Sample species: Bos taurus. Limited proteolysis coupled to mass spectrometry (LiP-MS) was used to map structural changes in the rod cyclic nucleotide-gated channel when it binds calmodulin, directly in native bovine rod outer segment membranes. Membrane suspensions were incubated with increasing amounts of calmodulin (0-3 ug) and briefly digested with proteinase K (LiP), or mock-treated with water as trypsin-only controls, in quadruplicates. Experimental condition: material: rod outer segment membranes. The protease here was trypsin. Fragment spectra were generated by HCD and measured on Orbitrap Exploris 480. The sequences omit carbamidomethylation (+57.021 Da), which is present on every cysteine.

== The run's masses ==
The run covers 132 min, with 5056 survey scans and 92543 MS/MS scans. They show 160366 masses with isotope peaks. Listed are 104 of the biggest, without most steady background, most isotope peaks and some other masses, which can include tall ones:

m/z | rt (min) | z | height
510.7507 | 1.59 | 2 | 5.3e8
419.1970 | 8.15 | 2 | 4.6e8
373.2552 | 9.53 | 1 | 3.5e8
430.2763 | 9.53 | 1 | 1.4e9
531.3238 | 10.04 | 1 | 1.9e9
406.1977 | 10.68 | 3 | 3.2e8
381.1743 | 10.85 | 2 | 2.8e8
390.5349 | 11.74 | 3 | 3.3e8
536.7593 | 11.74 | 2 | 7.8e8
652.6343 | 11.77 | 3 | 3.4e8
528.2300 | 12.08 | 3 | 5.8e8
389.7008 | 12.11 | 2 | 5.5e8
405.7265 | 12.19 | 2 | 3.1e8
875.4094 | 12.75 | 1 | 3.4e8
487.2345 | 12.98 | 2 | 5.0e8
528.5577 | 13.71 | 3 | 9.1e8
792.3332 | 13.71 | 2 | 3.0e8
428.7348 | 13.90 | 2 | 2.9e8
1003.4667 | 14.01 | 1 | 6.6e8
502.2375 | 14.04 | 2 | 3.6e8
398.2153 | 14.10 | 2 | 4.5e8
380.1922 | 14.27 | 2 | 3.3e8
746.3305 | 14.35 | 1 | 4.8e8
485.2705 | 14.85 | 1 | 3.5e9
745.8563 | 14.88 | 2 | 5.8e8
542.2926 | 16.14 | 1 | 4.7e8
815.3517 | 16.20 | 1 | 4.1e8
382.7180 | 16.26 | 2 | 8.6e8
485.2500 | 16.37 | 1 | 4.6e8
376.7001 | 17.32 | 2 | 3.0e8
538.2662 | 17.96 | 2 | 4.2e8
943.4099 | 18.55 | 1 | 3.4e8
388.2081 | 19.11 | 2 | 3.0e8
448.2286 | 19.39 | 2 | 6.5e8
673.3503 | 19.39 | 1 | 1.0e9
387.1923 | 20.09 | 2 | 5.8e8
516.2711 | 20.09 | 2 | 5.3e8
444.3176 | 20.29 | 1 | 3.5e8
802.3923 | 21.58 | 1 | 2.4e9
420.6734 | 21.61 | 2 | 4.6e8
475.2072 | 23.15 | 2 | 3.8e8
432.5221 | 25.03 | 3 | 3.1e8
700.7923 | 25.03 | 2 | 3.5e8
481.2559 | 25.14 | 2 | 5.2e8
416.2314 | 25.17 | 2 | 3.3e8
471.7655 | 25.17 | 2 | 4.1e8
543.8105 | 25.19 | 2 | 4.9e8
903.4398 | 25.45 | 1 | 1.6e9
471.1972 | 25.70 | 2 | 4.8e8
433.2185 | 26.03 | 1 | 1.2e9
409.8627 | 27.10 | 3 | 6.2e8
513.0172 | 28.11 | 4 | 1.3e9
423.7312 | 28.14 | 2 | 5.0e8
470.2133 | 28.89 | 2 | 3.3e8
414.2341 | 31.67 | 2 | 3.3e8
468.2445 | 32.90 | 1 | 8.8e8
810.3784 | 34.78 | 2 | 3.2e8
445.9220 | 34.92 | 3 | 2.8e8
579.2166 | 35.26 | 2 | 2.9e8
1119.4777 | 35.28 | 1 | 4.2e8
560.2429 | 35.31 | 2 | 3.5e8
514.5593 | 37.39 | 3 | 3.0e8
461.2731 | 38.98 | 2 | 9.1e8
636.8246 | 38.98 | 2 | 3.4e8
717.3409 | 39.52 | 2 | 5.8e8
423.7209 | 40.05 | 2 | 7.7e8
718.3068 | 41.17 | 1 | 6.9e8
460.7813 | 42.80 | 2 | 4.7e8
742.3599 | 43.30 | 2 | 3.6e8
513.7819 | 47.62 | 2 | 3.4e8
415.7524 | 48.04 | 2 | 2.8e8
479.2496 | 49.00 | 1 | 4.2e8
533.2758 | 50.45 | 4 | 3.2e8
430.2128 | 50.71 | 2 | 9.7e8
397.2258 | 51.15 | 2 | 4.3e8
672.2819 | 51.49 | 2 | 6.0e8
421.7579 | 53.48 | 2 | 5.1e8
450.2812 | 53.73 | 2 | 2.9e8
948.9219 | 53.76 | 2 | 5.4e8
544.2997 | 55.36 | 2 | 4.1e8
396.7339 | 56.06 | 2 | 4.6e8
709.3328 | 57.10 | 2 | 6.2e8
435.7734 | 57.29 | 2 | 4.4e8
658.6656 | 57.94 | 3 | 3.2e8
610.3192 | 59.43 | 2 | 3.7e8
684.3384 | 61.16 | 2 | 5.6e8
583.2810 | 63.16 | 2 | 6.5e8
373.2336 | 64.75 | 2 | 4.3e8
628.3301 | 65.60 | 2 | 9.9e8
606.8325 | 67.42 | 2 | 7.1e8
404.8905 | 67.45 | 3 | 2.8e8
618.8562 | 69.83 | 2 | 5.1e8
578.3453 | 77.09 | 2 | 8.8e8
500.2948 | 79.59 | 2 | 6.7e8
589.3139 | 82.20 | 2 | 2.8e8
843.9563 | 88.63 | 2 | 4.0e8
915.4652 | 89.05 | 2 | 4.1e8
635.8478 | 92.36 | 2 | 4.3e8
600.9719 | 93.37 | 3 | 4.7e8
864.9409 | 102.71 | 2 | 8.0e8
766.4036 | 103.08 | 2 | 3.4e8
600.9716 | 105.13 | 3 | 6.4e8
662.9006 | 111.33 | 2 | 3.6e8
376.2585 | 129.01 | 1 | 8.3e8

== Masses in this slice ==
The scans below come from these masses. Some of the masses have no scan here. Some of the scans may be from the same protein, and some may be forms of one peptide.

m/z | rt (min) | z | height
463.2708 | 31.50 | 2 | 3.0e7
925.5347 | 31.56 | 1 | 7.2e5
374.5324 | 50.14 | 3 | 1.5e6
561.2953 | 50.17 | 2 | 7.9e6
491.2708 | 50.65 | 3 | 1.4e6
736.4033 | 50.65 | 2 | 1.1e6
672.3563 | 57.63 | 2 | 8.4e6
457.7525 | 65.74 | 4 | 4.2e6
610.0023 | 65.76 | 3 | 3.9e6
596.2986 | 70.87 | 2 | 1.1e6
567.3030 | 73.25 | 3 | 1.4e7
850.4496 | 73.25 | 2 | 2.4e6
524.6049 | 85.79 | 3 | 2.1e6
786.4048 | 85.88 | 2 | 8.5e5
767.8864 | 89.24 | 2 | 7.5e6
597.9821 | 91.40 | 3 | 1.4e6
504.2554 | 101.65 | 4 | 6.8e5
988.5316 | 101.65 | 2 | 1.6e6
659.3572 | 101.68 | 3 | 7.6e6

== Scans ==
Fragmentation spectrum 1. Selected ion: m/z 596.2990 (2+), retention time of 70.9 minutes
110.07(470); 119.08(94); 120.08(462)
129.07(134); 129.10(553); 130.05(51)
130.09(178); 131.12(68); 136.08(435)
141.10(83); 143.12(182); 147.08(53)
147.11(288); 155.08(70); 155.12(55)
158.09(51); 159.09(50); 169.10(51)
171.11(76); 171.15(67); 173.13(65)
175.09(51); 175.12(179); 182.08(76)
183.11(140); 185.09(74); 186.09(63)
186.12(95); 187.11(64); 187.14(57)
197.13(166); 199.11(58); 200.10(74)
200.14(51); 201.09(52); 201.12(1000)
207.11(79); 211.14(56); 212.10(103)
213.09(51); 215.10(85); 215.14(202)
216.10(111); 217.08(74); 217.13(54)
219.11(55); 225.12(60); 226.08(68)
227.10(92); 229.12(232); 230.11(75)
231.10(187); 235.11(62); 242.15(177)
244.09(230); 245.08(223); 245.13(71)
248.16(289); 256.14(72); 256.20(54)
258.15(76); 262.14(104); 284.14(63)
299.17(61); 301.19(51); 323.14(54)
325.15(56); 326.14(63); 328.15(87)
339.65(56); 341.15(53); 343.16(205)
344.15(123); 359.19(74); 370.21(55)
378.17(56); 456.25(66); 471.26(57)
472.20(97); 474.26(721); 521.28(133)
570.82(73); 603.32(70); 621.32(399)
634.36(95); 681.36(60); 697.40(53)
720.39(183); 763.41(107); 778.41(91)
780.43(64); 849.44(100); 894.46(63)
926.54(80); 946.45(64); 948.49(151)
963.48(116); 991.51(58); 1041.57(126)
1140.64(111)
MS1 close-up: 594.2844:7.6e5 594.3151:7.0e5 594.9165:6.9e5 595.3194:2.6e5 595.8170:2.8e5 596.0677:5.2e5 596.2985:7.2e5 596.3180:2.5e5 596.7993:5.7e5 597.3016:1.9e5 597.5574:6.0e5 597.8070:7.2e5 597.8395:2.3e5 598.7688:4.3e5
Candidate sequences:
1. DLNEVFPETK [99%]
Peaks accounted for: 201.12 -> a2, 474.26 -> y4, 129.10 -> y1-H2O, 120.08 -> immonium F, 621.32 -> y5, 248.16 -> y2, 147.11 -> y1, 229.12 -> b2, 343.16 -> b3, 720.39 -> y6, 130.09 -> y1-NH3, 963.48 -> y8, 849.44 -> y7, 472.20 -> b4, 328.15 -> int. PET, 359.19 -> y3-H2O, 603.32 -> y5-H2O, 456.25 -> y4-H2O, 946.45 -> y8-NH3, 326.14 -> b3-NH3, 325.15 -> b3-H2O

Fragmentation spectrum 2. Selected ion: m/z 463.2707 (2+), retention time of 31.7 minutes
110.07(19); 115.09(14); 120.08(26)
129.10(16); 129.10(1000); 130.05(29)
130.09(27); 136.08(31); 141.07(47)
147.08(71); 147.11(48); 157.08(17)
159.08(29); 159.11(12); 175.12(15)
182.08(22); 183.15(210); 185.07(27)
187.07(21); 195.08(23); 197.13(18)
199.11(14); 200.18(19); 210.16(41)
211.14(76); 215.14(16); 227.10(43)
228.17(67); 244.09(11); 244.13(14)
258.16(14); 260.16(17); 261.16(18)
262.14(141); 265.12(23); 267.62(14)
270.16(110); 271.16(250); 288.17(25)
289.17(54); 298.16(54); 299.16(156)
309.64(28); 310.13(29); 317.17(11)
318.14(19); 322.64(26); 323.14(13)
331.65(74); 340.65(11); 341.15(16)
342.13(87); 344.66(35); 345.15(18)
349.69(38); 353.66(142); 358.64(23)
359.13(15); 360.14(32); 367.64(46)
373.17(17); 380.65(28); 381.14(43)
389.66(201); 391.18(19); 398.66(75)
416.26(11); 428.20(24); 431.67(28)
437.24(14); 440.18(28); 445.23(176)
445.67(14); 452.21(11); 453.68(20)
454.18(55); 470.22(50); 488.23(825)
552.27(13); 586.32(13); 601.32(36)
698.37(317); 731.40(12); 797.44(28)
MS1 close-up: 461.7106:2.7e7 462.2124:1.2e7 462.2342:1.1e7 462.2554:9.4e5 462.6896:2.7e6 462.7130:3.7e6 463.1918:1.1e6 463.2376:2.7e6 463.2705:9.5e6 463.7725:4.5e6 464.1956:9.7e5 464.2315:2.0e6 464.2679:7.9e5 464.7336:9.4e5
Candidate sequences:
1. KVPIPEDK [99%]
Peaks accounted for: 129.10 -> y1-H2O, 488.23 -> y4, 698.37 -> y6, 262.14 -> y2, 342.13 -> int. PED, 211.14 -> b2-NH3, 228.17 -> b2, 470.22 -> y4-H2O, 147.11 -> y1, 210.16 -> b2-H2O, 349.69 -> y6++, 601.32 -> y5, 797.44 -> y7, 130.09 -> y1-NH3, 391.18 -> y3, 200.18 -> a2, 373.17 -> y3-H2O, 437.24 -> int. PIPE, 244.13 -> y2-H2O, 552.27 -> int. PIPED

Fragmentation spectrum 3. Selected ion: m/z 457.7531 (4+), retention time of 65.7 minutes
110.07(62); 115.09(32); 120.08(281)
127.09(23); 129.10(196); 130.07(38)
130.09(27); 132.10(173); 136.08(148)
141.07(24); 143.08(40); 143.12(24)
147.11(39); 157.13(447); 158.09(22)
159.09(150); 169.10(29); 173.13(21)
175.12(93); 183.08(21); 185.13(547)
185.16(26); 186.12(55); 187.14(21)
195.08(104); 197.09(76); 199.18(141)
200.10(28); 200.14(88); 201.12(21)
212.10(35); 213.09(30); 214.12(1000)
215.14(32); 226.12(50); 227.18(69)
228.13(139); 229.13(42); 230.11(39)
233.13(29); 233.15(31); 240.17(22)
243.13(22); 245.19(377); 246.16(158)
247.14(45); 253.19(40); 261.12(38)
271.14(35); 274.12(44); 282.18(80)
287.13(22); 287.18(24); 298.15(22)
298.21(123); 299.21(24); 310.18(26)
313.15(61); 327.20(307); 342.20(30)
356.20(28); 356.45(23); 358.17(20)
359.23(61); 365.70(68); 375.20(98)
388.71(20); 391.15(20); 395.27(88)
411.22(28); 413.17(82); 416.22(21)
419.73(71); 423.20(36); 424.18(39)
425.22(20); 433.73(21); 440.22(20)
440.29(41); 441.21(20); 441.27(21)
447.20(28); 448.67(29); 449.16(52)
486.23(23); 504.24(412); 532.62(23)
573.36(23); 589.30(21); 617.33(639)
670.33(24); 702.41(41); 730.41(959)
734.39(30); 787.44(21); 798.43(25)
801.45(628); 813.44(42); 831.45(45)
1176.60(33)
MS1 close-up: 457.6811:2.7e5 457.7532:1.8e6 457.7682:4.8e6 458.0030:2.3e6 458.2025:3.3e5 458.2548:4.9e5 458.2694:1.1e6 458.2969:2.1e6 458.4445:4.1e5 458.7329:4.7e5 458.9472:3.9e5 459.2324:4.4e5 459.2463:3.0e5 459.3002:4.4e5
Candidate sequences:
1. KKYPYWPHRPIETL [90%]
Peaks accounted for: 129.10 -> b2++, 132.10 -> y1, 159.09 -> immonium W, 136.08 -> immonium Y, 110.07 -> immonium H, 215.14 -> y2-H2O, 233.15 -> y2, 798.43 -> b12++, 532.62 -> b12+++, 240.17 -> b2-NH3, 433.73 -> b6++, 425.22 -> b6-NH3++

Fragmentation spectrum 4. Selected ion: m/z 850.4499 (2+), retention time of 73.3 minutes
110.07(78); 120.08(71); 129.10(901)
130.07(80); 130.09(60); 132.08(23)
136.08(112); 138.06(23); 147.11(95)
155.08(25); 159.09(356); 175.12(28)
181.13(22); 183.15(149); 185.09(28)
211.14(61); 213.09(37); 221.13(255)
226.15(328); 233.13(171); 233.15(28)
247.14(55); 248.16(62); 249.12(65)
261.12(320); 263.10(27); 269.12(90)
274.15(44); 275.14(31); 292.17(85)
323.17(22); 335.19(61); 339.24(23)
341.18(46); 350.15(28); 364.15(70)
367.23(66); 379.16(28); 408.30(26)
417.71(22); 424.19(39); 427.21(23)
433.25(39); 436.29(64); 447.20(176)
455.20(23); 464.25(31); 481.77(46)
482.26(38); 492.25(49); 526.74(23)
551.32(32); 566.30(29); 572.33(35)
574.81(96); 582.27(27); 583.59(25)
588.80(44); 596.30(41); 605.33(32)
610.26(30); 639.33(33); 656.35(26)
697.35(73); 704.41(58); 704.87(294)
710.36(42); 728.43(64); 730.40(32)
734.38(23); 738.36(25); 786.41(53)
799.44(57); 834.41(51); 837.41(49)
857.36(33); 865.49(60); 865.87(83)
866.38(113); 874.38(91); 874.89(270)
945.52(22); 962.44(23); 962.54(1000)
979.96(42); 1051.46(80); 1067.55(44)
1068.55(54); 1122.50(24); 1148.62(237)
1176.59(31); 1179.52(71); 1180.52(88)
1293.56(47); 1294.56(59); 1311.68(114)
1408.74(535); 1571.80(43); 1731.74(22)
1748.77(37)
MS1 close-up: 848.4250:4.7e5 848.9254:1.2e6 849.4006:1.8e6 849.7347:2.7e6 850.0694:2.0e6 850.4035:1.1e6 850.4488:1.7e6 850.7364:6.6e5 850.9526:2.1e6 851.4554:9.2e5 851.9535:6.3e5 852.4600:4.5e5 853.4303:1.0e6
Candidate sequences:
1. KYPYWPHRPIETL [99%]
Peaks accounted for: 962.54 -> y8, 1408.74 -> y11, 159.09 -> immonium W, 704.87 -> y11++, 1148.62 -> y9, 447.20 -> int. PYW, 1311.68 -> y10, 136.08 -> immonium Y, 574.81 -> y9++, 292.17 -> b2, 110.07 -> immonium H, 728.43 -> y6, 865.49 -> y7, 786.41 -> y12++, 837.41 -> int. PYWPHR, 481.77 -> y8++, 274.15 -> b2-H2O, 1571.80 -> y12, 710.36 -> a5, 433.25 -> y7++, 424.19 -> int. YPY, 572.33 -> y5, 730.40 -> int. PHRPIE, 275.14 -> b2-NH3, 610.26 -> int. YPYW, 566.30 -> y9-NH3++, 233.15 -> y2, 656.35 -> y10++, 738.36 -> b5, 734.38 -> b11++, 945.52 -> y8-NH3

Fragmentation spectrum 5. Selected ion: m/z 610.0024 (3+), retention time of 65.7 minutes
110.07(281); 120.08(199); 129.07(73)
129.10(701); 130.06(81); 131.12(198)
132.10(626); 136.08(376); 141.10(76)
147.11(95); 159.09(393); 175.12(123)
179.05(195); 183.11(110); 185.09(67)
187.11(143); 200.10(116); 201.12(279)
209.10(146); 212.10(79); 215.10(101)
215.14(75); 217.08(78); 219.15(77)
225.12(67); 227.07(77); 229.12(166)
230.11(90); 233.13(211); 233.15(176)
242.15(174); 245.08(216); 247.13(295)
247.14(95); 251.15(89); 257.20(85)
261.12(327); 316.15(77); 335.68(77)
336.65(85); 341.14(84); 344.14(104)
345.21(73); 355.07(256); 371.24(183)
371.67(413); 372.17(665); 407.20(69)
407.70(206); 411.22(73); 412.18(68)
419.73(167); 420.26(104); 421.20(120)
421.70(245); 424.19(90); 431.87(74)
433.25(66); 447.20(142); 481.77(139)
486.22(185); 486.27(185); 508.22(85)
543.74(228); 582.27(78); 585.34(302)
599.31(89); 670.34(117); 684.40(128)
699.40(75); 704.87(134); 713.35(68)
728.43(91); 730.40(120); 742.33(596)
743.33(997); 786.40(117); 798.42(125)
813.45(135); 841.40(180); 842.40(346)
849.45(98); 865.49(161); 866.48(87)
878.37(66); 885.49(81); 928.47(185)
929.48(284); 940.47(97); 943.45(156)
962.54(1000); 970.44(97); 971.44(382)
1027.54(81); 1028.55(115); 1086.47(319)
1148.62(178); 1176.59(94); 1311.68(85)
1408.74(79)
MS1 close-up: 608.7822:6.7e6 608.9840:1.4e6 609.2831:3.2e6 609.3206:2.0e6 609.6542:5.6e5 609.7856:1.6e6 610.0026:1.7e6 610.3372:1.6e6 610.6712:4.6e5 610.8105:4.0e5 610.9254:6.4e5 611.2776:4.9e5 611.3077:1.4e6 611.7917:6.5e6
The same neutral mass as scan 3, in a different charge state and at about the same time. Shared peaks include that scan's b2++, b12++, y1 and y2.
Candidate sequences:
1. KKYPYWPHRPIETL [99%]
Peaks accounted for: 962.54 -> y8, 129.10 -> b2++, 132.10 -> y1, 159.09 -> immonium W, 136.08 -> immonium Y, 110.07 -> immonium H, 1148.62 -> y9, 233.15 -> y2, 865.49 -> y7, 447.20 -> int. PYW, 481.77 -> y8++, 704.87 -> y11++, 798.42 -> b12++, 730.40 -> int. PHRPIE, 421.20 -> int. WPH, 786.40 -> y12++, 420.26 -> b3, 728.43 -> y6, 424.19 -> int. YPY, 257.20 -> b2, 1311.68 -> y10, 1408.74 -> y11, 215.14 -> y2-H2O, 433.25 -> y7++

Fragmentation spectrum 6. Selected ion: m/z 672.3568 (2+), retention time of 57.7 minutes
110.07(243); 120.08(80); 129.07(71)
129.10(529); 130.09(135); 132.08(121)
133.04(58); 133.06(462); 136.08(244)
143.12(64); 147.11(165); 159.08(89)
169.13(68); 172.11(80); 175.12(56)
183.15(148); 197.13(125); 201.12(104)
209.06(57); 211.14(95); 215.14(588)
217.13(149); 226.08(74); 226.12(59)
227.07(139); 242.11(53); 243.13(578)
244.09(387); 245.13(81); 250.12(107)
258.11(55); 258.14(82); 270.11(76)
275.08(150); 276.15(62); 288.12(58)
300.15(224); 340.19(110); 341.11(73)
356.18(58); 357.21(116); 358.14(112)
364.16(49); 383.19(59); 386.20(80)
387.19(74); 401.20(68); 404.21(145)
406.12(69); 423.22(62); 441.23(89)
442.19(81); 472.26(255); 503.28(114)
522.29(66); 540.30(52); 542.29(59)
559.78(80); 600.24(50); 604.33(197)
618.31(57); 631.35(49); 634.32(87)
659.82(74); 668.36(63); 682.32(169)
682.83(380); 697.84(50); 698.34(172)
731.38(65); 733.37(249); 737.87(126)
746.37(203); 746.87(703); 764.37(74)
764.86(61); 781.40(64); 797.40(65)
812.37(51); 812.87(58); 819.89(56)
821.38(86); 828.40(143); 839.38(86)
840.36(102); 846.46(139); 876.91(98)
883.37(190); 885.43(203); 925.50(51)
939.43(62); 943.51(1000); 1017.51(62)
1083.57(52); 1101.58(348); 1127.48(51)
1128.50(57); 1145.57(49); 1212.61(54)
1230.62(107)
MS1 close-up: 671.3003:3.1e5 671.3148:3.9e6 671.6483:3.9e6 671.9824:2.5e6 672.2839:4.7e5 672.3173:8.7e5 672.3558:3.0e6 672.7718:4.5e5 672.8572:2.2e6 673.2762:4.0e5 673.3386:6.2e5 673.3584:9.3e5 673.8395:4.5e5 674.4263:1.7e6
Candidate sequences:
1. IEGTPLETVQEK [99%]
Peaks accounted for: 943.51 -> y8, 215.14 -> a2, 243.13 -> b2, 129.10 -> y1-H2O, 1101.58 -> y10, 472.26 -> y8++, 733.37 -> y6, 300.15 -> b3, 604.33 -> y5, 147.11 -> y1, 404.21 -> y3, 846.46 -> y7, 130.09 -> y1-NH3, 503.28 -> y4, 340.19 -> int. PLE, 1230.62 -> y11, 441.23 -> int. TPLE, 258.14 -> y2-H2O, 386.20 -> y3-H2O, 270.11 -> int. EGT-H2O, 387.19 -> y3-NH3, 401.20 -> b4, 668.36 -> int. PLETVQ, 276.15 -> y2, 383.19 -> b4-H2O, 542.29 -> y10-H2O++, 288.12 -> int. EGT, 1212.61 -> y11-H2O, 540.30 -> int. PLETV, 1083.57 -> y10-H2O, 925.50 -> y8-H2O

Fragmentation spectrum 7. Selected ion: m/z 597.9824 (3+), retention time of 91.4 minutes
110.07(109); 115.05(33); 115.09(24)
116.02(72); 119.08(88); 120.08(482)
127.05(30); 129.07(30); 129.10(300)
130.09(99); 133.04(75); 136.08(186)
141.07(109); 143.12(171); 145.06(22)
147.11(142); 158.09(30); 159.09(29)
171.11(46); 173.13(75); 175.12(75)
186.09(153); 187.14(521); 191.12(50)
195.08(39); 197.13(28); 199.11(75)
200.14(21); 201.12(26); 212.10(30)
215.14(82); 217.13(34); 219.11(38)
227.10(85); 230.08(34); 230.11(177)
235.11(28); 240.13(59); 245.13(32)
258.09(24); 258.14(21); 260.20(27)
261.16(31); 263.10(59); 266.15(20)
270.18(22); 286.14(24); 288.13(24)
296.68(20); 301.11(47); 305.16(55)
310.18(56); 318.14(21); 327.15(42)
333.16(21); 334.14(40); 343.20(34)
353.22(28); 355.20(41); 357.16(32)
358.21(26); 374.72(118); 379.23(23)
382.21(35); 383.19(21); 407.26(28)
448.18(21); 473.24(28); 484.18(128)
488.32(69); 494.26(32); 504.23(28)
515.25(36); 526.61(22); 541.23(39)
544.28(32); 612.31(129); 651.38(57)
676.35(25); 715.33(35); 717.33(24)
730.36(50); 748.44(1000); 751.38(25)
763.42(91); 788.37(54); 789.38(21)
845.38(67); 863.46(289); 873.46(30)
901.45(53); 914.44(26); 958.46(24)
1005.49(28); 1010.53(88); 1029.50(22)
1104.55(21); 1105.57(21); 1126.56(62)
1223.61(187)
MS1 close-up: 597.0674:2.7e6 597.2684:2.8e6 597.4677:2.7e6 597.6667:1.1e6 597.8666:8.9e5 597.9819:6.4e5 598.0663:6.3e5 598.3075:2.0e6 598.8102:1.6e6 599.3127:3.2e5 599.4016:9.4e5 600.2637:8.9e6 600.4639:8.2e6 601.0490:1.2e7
Candidate sequences:
1. TLPEKPPAIDWAYYK [99%]
Peaks accounted for: 187.14 -> a2, 129.10 -> y1-H2O, 1223.61 -> y10, 136.08 -> immonium Y, 147.11 -> y1, 612.31 -> y10++, 130.09 -> y1-NH3, 215.14 -> b2, 845.38 -> y6, 1126.56 -> y9, 310.18 -> y2, 730.36 -> y5, 355.20 -> int. PEK, 544.28 -> y4, 494.26 -> int. PPAID, 159.09 -> immonium W, 197.13 -> b2-H2O, 473.24 -> y3, 676.35 -> y11++, 958.46 -> y7, 379.23 -> int. PPAI, 1029.50 -> y8, 526.61 -> y13+++, 266.15 -> int. PPA

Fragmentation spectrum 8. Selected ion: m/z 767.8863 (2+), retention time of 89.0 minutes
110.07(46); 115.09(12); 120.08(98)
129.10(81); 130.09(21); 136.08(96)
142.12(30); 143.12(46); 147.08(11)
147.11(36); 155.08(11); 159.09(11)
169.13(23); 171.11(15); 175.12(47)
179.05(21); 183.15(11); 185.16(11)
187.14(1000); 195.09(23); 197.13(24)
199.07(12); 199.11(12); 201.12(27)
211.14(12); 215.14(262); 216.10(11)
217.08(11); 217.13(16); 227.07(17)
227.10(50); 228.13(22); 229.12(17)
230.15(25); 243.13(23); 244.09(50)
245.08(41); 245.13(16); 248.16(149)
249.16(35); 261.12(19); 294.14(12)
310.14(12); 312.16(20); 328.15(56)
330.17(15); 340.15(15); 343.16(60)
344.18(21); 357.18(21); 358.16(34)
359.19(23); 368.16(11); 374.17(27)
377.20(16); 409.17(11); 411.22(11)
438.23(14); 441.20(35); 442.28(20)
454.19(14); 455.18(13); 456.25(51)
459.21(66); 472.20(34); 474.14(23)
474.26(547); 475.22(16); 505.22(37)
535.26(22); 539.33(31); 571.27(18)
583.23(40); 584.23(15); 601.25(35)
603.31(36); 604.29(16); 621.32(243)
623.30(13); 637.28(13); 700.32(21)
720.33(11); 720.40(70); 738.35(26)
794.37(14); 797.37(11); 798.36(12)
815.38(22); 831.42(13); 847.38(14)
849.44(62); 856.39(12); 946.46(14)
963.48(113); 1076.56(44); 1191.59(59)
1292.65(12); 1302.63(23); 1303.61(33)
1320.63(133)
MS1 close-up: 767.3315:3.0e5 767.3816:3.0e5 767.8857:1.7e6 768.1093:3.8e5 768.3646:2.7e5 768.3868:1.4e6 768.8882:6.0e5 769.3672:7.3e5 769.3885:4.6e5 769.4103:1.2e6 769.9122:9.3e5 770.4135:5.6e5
Compared with scan 1, this peptide measures about 343.17 Da heavier. The peaks in common include scan 1's y1, y2, y4, y5, y6, y7 and y8. Moved by the same mass: scan 1's b4 to 815.38 (b7 here).
Candidate sequences:
1. TIEDLNEVFPETK [99%]
Peaks accounted for: 187.14 -> a2, 474.26 -> y4, 215.14 -> b2, 621.32 -> y5, 248.16 -> y2, 1320.63 -> y11, 963.48 -> y8, 120.08 -> immonium F, 129.10 -> y1-H2O, 720.40 -> y6, 459.21 -> b4, 849.44 -> y7, 343.16 -> int. DLN, 1191.59 -> y10, 328.15 -> int. PET, 456.25 -> y4-H2O, 227.10 -> int. PE, 244.09 -> int. NE, 1076.56 -> y9, 245.08 -> int. ED, 603.31 -> y5-H2O, 147.11 -> y1, 441.20 -> b4-H2O, 358.16 -> int. IED, 472.20 -> int. EDLN, 1303.61 -> y11-NH3, 374.17 -> int. FPE, 201.12 -> int. DL-CO, 230.15 -> y2-H2O, 197.13 -> b2-H2O, 1302.63 -> y11-H2O, 243.13 -> int. IE, 359.19 -> y3-H2O, 815.38 -> b7, 228.13 -> int. LN, 357.18 -> int. LNE, 344.18 -> b3, 130.09 -> y1-NH3, 229.12 -> int. DL, 227.07 -> int. ED-H2O, 217.13 -> int. FP-CO, 475.22 -> int. FPET, 245.13 -> int. FP, 377.20 -> y3, 340.15 -> int. IED-H2O, 946.46 -> y8-NH3, 831.42 -> y7-H2O, 798.36 -> b7-NH3, 199.11 -> int. PE-CO, 310.14 -> int. PET-H2O, 216.10 -> int. NE-CO, 797.37 -> b7-H2O, 217.08 -> int. ED-CO

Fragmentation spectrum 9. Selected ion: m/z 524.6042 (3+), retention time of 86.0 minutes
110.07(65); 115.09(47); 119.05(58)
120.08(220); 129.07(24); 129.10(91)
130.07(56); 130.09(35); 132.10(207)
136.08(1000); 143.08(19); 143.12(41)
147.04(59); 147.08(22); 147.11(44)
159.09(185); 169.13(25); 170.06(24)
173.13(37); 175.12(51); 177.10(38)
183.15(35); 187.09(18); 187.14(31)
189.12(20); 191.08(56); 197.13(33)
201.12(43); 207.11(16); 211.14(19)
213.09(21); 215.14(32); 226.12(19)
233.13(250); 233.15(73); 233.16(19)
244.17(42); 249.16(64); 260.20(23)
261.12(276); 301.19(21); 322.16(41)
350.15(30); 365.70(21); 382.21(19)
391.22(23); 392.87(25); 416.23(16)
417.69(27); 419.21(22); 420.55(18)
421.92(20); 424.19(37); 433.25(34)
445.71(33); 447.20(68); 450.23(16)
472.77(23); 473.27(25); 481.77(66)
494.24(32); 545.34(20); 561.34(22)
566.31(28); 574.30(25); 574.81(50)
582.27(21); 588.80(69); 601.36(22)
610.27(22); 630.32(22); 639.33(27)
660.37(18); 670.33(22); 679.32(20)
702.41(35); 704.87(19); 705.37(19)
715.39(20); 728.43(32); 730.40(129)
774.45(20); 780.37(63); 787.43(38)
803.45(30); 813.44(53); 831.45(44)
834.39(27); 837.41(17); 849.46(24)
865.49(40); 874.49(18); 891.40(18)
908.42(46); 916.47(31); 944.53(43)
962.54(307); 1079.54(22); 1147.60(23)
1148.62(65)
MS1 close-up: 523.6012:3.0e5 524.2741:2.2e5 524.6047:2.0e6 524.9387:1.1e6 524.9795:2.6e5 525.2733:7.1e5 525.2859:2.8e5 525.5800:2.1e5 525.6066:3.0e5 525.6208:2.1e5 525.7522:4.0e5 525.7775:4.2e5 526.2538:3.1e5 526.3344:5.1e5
Relative to scan 4, this peptide measures about 128.09 Da lighter. Shared peaks include that scan's y2, y6, y7, y7++, y8, y8++, y9 and y11++. Moved by the same mass, divided by the ion's charge: scan 4's b5 to 610.27 (b4 here), b11++ to 670.33 (b10++ here).
Candidate sequences:
1. YPYWPHRPIETL [99%]
Peaks accounted for: 136.08 -> immonium Y, 962.54 -> y8, 261.12 -> b2, 233.13 -> a2, 132.10 -> y1, 159.09 -> immonium W, 730.40 -> int. PHRPIE, 233.15 -> y2, 447.20 -> int. PYW, 481.77 -> y8++, 1148.62 -> y9, 110.07 -> immonium H, 944.53 -> y8-H2O, 865.49 -> y7, 424.19 -> b3, 183.15 -> int. PI-CO, 433.25 -> y7++, 728.43 -> y6, 215.14 -> y2-H2O, 473.27 -> y8-H2O++ isotope, 472.77 -> y8-H2O++, 391.22 -> int. PHR, 670.33 -> b10++, 601.36 -> int. PHRPI, 610.27 -> b4, 582.27 -> a4, 705.37 -> y11++ isotope, 704.87 -> y11++, 211.14 -> int. PI, 837.41 -> int. PYWPHR

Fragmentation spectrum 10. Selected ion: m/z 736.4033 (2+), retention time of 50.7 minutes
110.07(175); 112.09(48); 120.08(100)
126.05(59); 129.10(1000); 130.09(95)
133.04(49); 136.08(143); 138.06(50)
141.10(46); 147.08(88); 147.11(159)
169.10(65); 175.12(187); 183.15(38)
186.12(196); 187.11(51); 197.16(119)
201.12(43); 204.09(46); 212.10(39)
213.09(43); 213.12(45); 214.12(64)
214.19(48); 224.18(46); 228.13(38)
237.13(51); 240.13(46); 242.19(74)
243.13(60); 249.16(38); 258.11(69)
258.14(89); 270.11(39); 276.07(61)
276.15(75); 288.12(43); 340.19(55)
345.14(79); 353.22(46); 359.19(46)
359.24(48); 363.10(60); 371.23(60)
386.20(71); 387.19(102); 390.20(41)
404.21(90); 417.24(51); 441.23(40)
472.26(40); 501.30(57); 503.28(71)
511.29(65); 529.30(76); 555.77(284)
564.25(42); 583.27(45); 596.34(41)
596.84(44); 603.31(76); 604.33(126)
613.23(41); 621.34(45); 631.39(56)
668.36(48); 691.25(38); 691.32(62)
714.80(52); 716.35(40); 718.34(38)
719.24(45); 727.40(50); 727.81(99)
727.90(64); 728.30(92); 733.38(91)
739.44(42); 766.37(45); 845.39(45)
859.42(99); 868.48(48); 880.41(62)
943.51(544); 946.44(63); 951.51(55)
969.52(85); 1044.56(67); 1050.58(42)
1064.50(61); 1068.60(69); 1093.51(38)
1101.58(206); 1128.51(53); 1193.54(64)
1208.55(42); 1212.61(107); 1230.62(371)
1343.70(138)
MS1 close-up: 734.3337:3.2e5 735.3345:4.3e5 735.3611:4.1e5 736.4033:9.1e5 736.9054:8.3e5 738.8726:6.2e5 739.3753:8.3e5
Against scan 6, this peptide measures about 128.09 Da heavier. Shared peaks include scan 6's y3, y4, y5, y6, y8, y8++, y10 and y11. Shifted by that mass: scan 6's b2 to 371.23 (b3 here), b4 to 529.30 (b5 here).
Candidate sequences:
1. KIEGTPLETVQEK [99%]
Peaks accounted for: 129.10 -> y1-H2O, 943.51 -> y8, 1230.62 -> y11, 1101.58 -> y10, 147.11 -> y1, 1343.70 -> y12, 604.33 -> y5, 1212.61 -> y11-H2O, 387.19 -> y3-NH3, 130.09 -> y1-NH3, 733.38 -> y6, 404.21 -> y3, 258.14 -> y2-H2O, 969.52 -> b9, 529.30 -> b5, 276.15 -> y2, 242.19 -> b2, 386.20 -> y3-H2O, 503.28 -> y4, 1068.60 -> b10, 1044.56 -> y9, 511.29 -> b5-H2O, 727.90 -> precursor-NH3++, 371.23 -> b3, 501.30 -> a5, 340.19 -> int. PLE, 951.51 -> b9-H2O, 727.40 -> precursor-H2O++, 214.19 -> a2, 668.36 -> int. PLETVQ, 868.48 -> b8, 353.22 -> b3-H2O, 224.18 -> b2-H2O, 288.12 -> int. EGT, 739.44 -> b7, 1050.58 -> b10-H2O, 441.23 -> int. TPLE, 472.26 -> y8++, 716.35 -> y6-NH3, 270.11 -> int. EGT-H2O

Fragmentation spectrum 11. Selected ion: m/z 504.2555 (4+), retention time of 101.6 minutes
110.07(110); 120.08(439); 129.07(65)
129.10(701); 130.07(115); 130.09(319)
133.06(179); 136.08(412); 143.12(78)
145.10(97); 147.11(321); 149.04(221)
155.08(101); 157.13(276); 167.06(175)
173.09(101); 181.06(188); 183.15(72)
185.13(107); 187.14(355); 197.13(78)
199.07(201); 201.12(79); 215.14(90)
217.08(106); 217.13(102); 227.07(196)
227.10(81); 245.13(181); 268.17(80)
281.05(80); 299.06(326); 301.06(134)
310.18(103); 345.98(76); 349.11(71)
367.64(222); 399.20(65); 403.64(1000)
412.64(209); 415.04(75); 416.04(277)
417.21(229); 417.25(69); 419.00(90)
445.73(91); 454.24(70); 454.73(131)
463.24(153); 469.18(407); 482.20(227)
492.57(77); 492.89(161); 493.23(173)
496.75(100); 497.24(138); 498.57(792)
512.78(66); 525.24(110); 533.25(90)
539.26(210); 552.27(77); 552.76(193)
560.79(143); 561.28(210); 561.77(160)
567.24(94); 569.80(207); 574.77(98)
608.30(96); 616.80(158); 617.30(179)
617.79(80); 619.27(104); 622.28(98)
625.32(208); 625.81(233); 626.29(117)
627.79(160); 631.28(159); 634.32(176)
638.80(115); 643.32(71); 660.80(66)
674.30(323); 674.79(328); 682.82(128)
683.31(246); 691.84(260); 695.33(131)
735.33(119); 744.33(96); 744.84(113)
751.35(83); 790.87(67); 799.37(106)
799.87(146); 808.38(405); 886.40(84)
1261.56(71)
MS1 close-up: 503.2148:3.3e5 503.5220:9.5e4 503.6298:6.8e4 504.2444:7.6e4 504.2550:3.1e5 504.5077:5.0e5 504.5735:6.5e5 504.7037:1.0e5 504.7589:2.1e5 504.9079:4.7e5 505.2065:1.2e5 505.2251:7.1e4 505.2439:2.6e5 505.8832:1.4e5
Candidate sequences:
1. LATLPEKPPAIDWAYYK with a calcium ion in place of two protons (+37.947 Da); the site is not settled [40%]
Peaks accounted for: 129.10 -> y1-H2O, 136.08 -> immonium Y, 808.38 -> y13++, 147.11 -> y1, 130.09 -> y1-NH3, 157.13 -> a2, 539.26 -> y13+++, 631.28 -> y10++, 799.87 -> y13-NH3++, 695.33 -> y11++, 185.13 -> b2, 799.37 -> y13-H2O++, 310.18 -> y2, 622.28 -> y10-H2O++, 268.17 -> b3-H2O, 1261.56 -> y10, 417.25 -> b8-NH3++

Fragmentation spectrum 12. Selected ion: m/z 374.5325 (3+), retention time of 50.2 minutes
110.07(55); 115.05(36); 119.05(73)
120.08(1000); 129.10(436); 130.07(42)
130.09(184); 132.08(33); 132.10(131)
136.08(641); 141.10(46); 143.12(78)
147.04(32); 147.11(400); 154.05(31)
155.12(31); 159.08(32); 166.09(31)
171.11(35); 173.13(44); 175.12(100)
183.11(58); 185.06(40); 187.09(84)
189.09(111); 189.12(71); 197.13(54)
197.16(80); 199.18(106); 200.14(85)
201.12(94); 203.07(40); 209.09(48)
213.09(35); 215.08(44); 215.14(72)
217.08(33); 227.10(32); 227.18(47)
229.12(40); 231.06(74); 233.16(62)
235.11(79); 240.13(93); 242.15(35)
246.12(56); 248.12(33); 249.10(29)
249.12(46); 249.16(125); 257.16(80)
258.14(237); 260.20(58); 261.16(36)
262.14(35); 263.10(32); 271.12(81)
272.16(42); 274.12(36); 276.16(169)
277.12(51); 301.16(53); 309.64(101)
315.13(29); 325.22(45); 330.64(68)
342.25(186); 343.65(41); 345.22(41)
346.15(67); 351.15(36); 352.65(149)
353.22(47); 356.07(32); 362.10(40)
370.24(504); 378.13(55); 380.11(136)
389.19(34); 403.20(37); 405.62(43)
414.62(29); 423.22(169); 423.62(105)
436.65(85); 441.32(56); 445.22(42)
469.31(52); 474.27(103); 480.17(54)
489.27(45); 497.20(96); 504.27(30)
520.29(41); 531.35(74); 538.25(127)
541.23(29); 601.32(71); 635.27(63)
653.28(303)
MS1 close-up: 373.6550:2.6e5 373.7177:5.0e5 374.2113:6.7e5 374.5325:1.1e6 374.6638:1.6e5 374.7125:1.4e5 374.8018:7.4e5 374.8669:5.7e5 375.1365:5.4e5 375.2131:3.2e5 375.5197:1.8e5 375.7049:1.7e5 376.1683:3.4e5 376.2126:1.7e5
Candidate sequences:
1. KAGLVDDFEK [99%]
Peaks accounted for: 120.08 -> b3-H2O++, 370.24 -> b4, 129.10 -> y1-H2O, 147.11 -> y1, 653.28 -> y5, 258.14 -> y2-H2O, 342.25 -> a4, 130.09 -> y1-NH3, 276.16 -> y2, 423.22 -> y3, 538.25 -> y4, 240.13 -> b3-NH3, 200.14 -> b2, 257.16 -> b3, 635.27 -> y5-H2O, 183.11 -> b2-NH3, 441.32 -> a5, 378.13 -> int. DDF, 469.31 -> b5, 353.22 -> b4-NH3, 242.15 -> int. AGL

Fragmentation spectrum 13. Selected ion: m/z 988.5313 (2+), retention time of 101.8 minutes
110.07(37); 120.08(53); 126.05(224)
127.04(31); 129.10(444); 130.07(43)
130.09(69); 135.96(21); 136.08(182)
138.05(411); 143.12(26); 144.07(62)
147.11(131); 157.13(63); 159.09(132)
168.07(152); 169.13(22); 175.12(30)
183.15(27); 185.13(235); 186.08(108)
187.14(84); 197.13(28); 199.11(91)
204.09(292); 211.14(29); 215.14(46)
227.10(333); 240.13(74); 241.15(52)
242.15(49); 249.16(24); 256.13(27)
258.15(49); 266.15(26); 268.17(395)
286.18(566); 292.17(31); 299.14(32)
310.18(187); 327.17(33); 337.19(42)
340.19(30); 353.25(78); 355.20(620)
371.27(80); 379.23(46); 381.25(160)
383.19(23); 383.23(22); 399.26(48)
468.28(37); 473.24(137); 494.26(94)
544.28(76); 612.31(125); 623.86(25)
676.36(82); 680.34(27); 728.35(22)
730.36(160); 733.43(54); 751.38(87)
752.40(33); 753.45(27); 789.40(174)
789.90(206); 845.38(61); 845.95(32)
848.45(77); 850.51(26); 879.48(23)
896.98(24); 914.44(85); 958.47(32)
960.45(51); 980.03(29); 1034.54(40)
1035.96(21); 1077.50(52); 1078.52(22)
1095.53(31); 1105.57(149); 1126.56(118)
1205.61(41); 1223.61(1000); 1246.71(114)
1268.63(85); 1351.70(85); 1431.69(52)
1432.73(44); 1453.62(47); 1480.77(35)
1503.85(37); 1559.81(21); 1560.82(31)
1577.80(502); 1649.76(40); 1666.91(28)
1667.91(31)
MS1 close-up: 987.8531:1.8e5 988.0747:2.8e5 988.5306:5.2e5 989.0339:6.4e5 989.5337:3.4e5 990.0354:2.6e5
Compared with scan 7, this peptide measures about 184.12 Da heavier. Shared peaks include scan 7's y4, y5, y6, y7, y9, y10, y10++ and y11++. Moved by the same mass: scan 7's b2 to 399.26 (b4 here).
Candidate sequences:
1. LATLPEKPPAIDWAYYK [99%]
Peaks accounted for: 1223.61 -> y10, 355.20 -> int. PEK, 286.18 -> b3, 1577.80 -> y13, 129.10 -> y1-H2O, 268.17 -> b3-H2O, 227.10 -> int. PE, 185.13 -> b2, 789.90 -> y13++ isotope, 310.18 -> y2, 136.08 -> immonium Y, 789.40 -> y13++, 381.25 -> b4-H2O, 730.36 -> y5, 473.24 -> y3, 159.09 -> immonium W, 147.11 -> y1, 612.31 -> y10++, 1126.56 -> y9, 1246.71 -> b12, 494.26 -> int. PPAID, 199.11 -> int. PE-CO, 1351.70 -> y11, 187.14 -> int. TL-CO, 676.36 -> y11++, 371.27 -> a4, 544.28 -> y4, 240.13 -> int. EK-H2O, 130.09 -> y1-NH3, 157.13 -> a2, 845.38 -> y6, 258.15 -> int. EK, 399.26 -> b4, 215.14 -> int. TL, 379.23 -> int. PPAI, 337.19 -> int. PEK-H2O, 468.28 -> int. LPEK, 845.95 -> y14++, 958.47 -> y7, 292.17 -> y2-H2O, 340.19 -> int. LPE, 211.14 -> int. LP, 197.13 -> int. TL-H2O, 753.45 -> b7, 183.15 -> int. LP-CO, 680.34 -> int. PPAIDW, 266.15 -> int. PPA, 850.51 -> b8, 623.86 -> b12++, 383.23 -> int. ATLP

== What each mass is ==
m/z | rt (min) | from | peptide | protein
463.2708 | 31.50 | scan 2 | KVPIPEDK | ATP5PD
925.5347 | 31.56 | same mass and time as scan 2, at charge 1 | KVPIPEDK | ATP5PD
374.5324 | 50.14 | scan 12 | KAGLVDDFEK | ATP5PD
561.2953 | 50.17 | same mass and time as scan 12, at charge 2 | KAGLVDDFEK | ATP5PD
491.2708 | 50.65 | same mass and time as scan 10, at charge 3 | KIEGTPLETVQEK | NDUFB3
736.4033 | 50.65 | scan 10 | KIEGTPLETVQEK | NDUFB3
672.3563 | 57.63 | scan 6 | IEGTPLETVQEK | NDUFB3
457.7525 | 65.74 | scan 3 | KKYPYWPHRPIETL | ATP5PD
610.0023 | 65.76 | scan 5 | KKYPYWPHRPIETL | ATP5PD
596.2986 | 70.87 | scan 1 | DLNEVFPETK | ATP5PD
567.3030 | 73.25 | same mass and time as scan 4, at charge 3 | KYPYWPHRPIETL | ATP5PD
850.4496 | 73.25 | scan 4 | KYPYWPHRPIETL | ATP5PD
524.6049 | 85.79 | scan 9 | YPYWPHRPIETL | ATP5PD
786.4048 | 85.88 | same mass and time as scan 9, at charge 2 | YPYWPHRPIETL | ATP5PD
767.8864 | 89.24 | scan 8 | TIEDLNEVFPETK | ATP5PD
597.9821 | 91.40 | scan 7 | TLPEKPPAIDWAYYK | ATP5PD
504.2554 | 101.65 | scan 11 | LATLPEKPPAIDWAYYK plus a calcium ion in place of two protons (+37.947 Da), site not determined (only a guess) | ATP5PD, if the peptide is right
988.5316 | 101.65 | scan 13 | LATLPEKPPAIDWAYYK | ATP5PD
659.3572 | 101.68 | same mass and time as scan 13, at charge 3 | LATLPEKPPAIDWAYYK | ATP5PD

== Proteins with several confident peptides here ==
- Scans 1, 2, 3, 4, 5, 7, 8, 9, 12 and 13: 9 peptides of ATP synthase peripheral stalk subunit d, mitochondrial (ATP5PD, P13620). These scans cover residues 42-58, 63-72, 78-85, 132-144 and 148-161 of its 161 residues. Scan 11 may belong here too.
- Scans 6 and 10: 2 peptides of NADH dehydrogenase [ubiquinone] 1 beta subcomplex subunit 3 (NDUFB3, Q02365). These scans cover residues 23-35 of its 98 residues.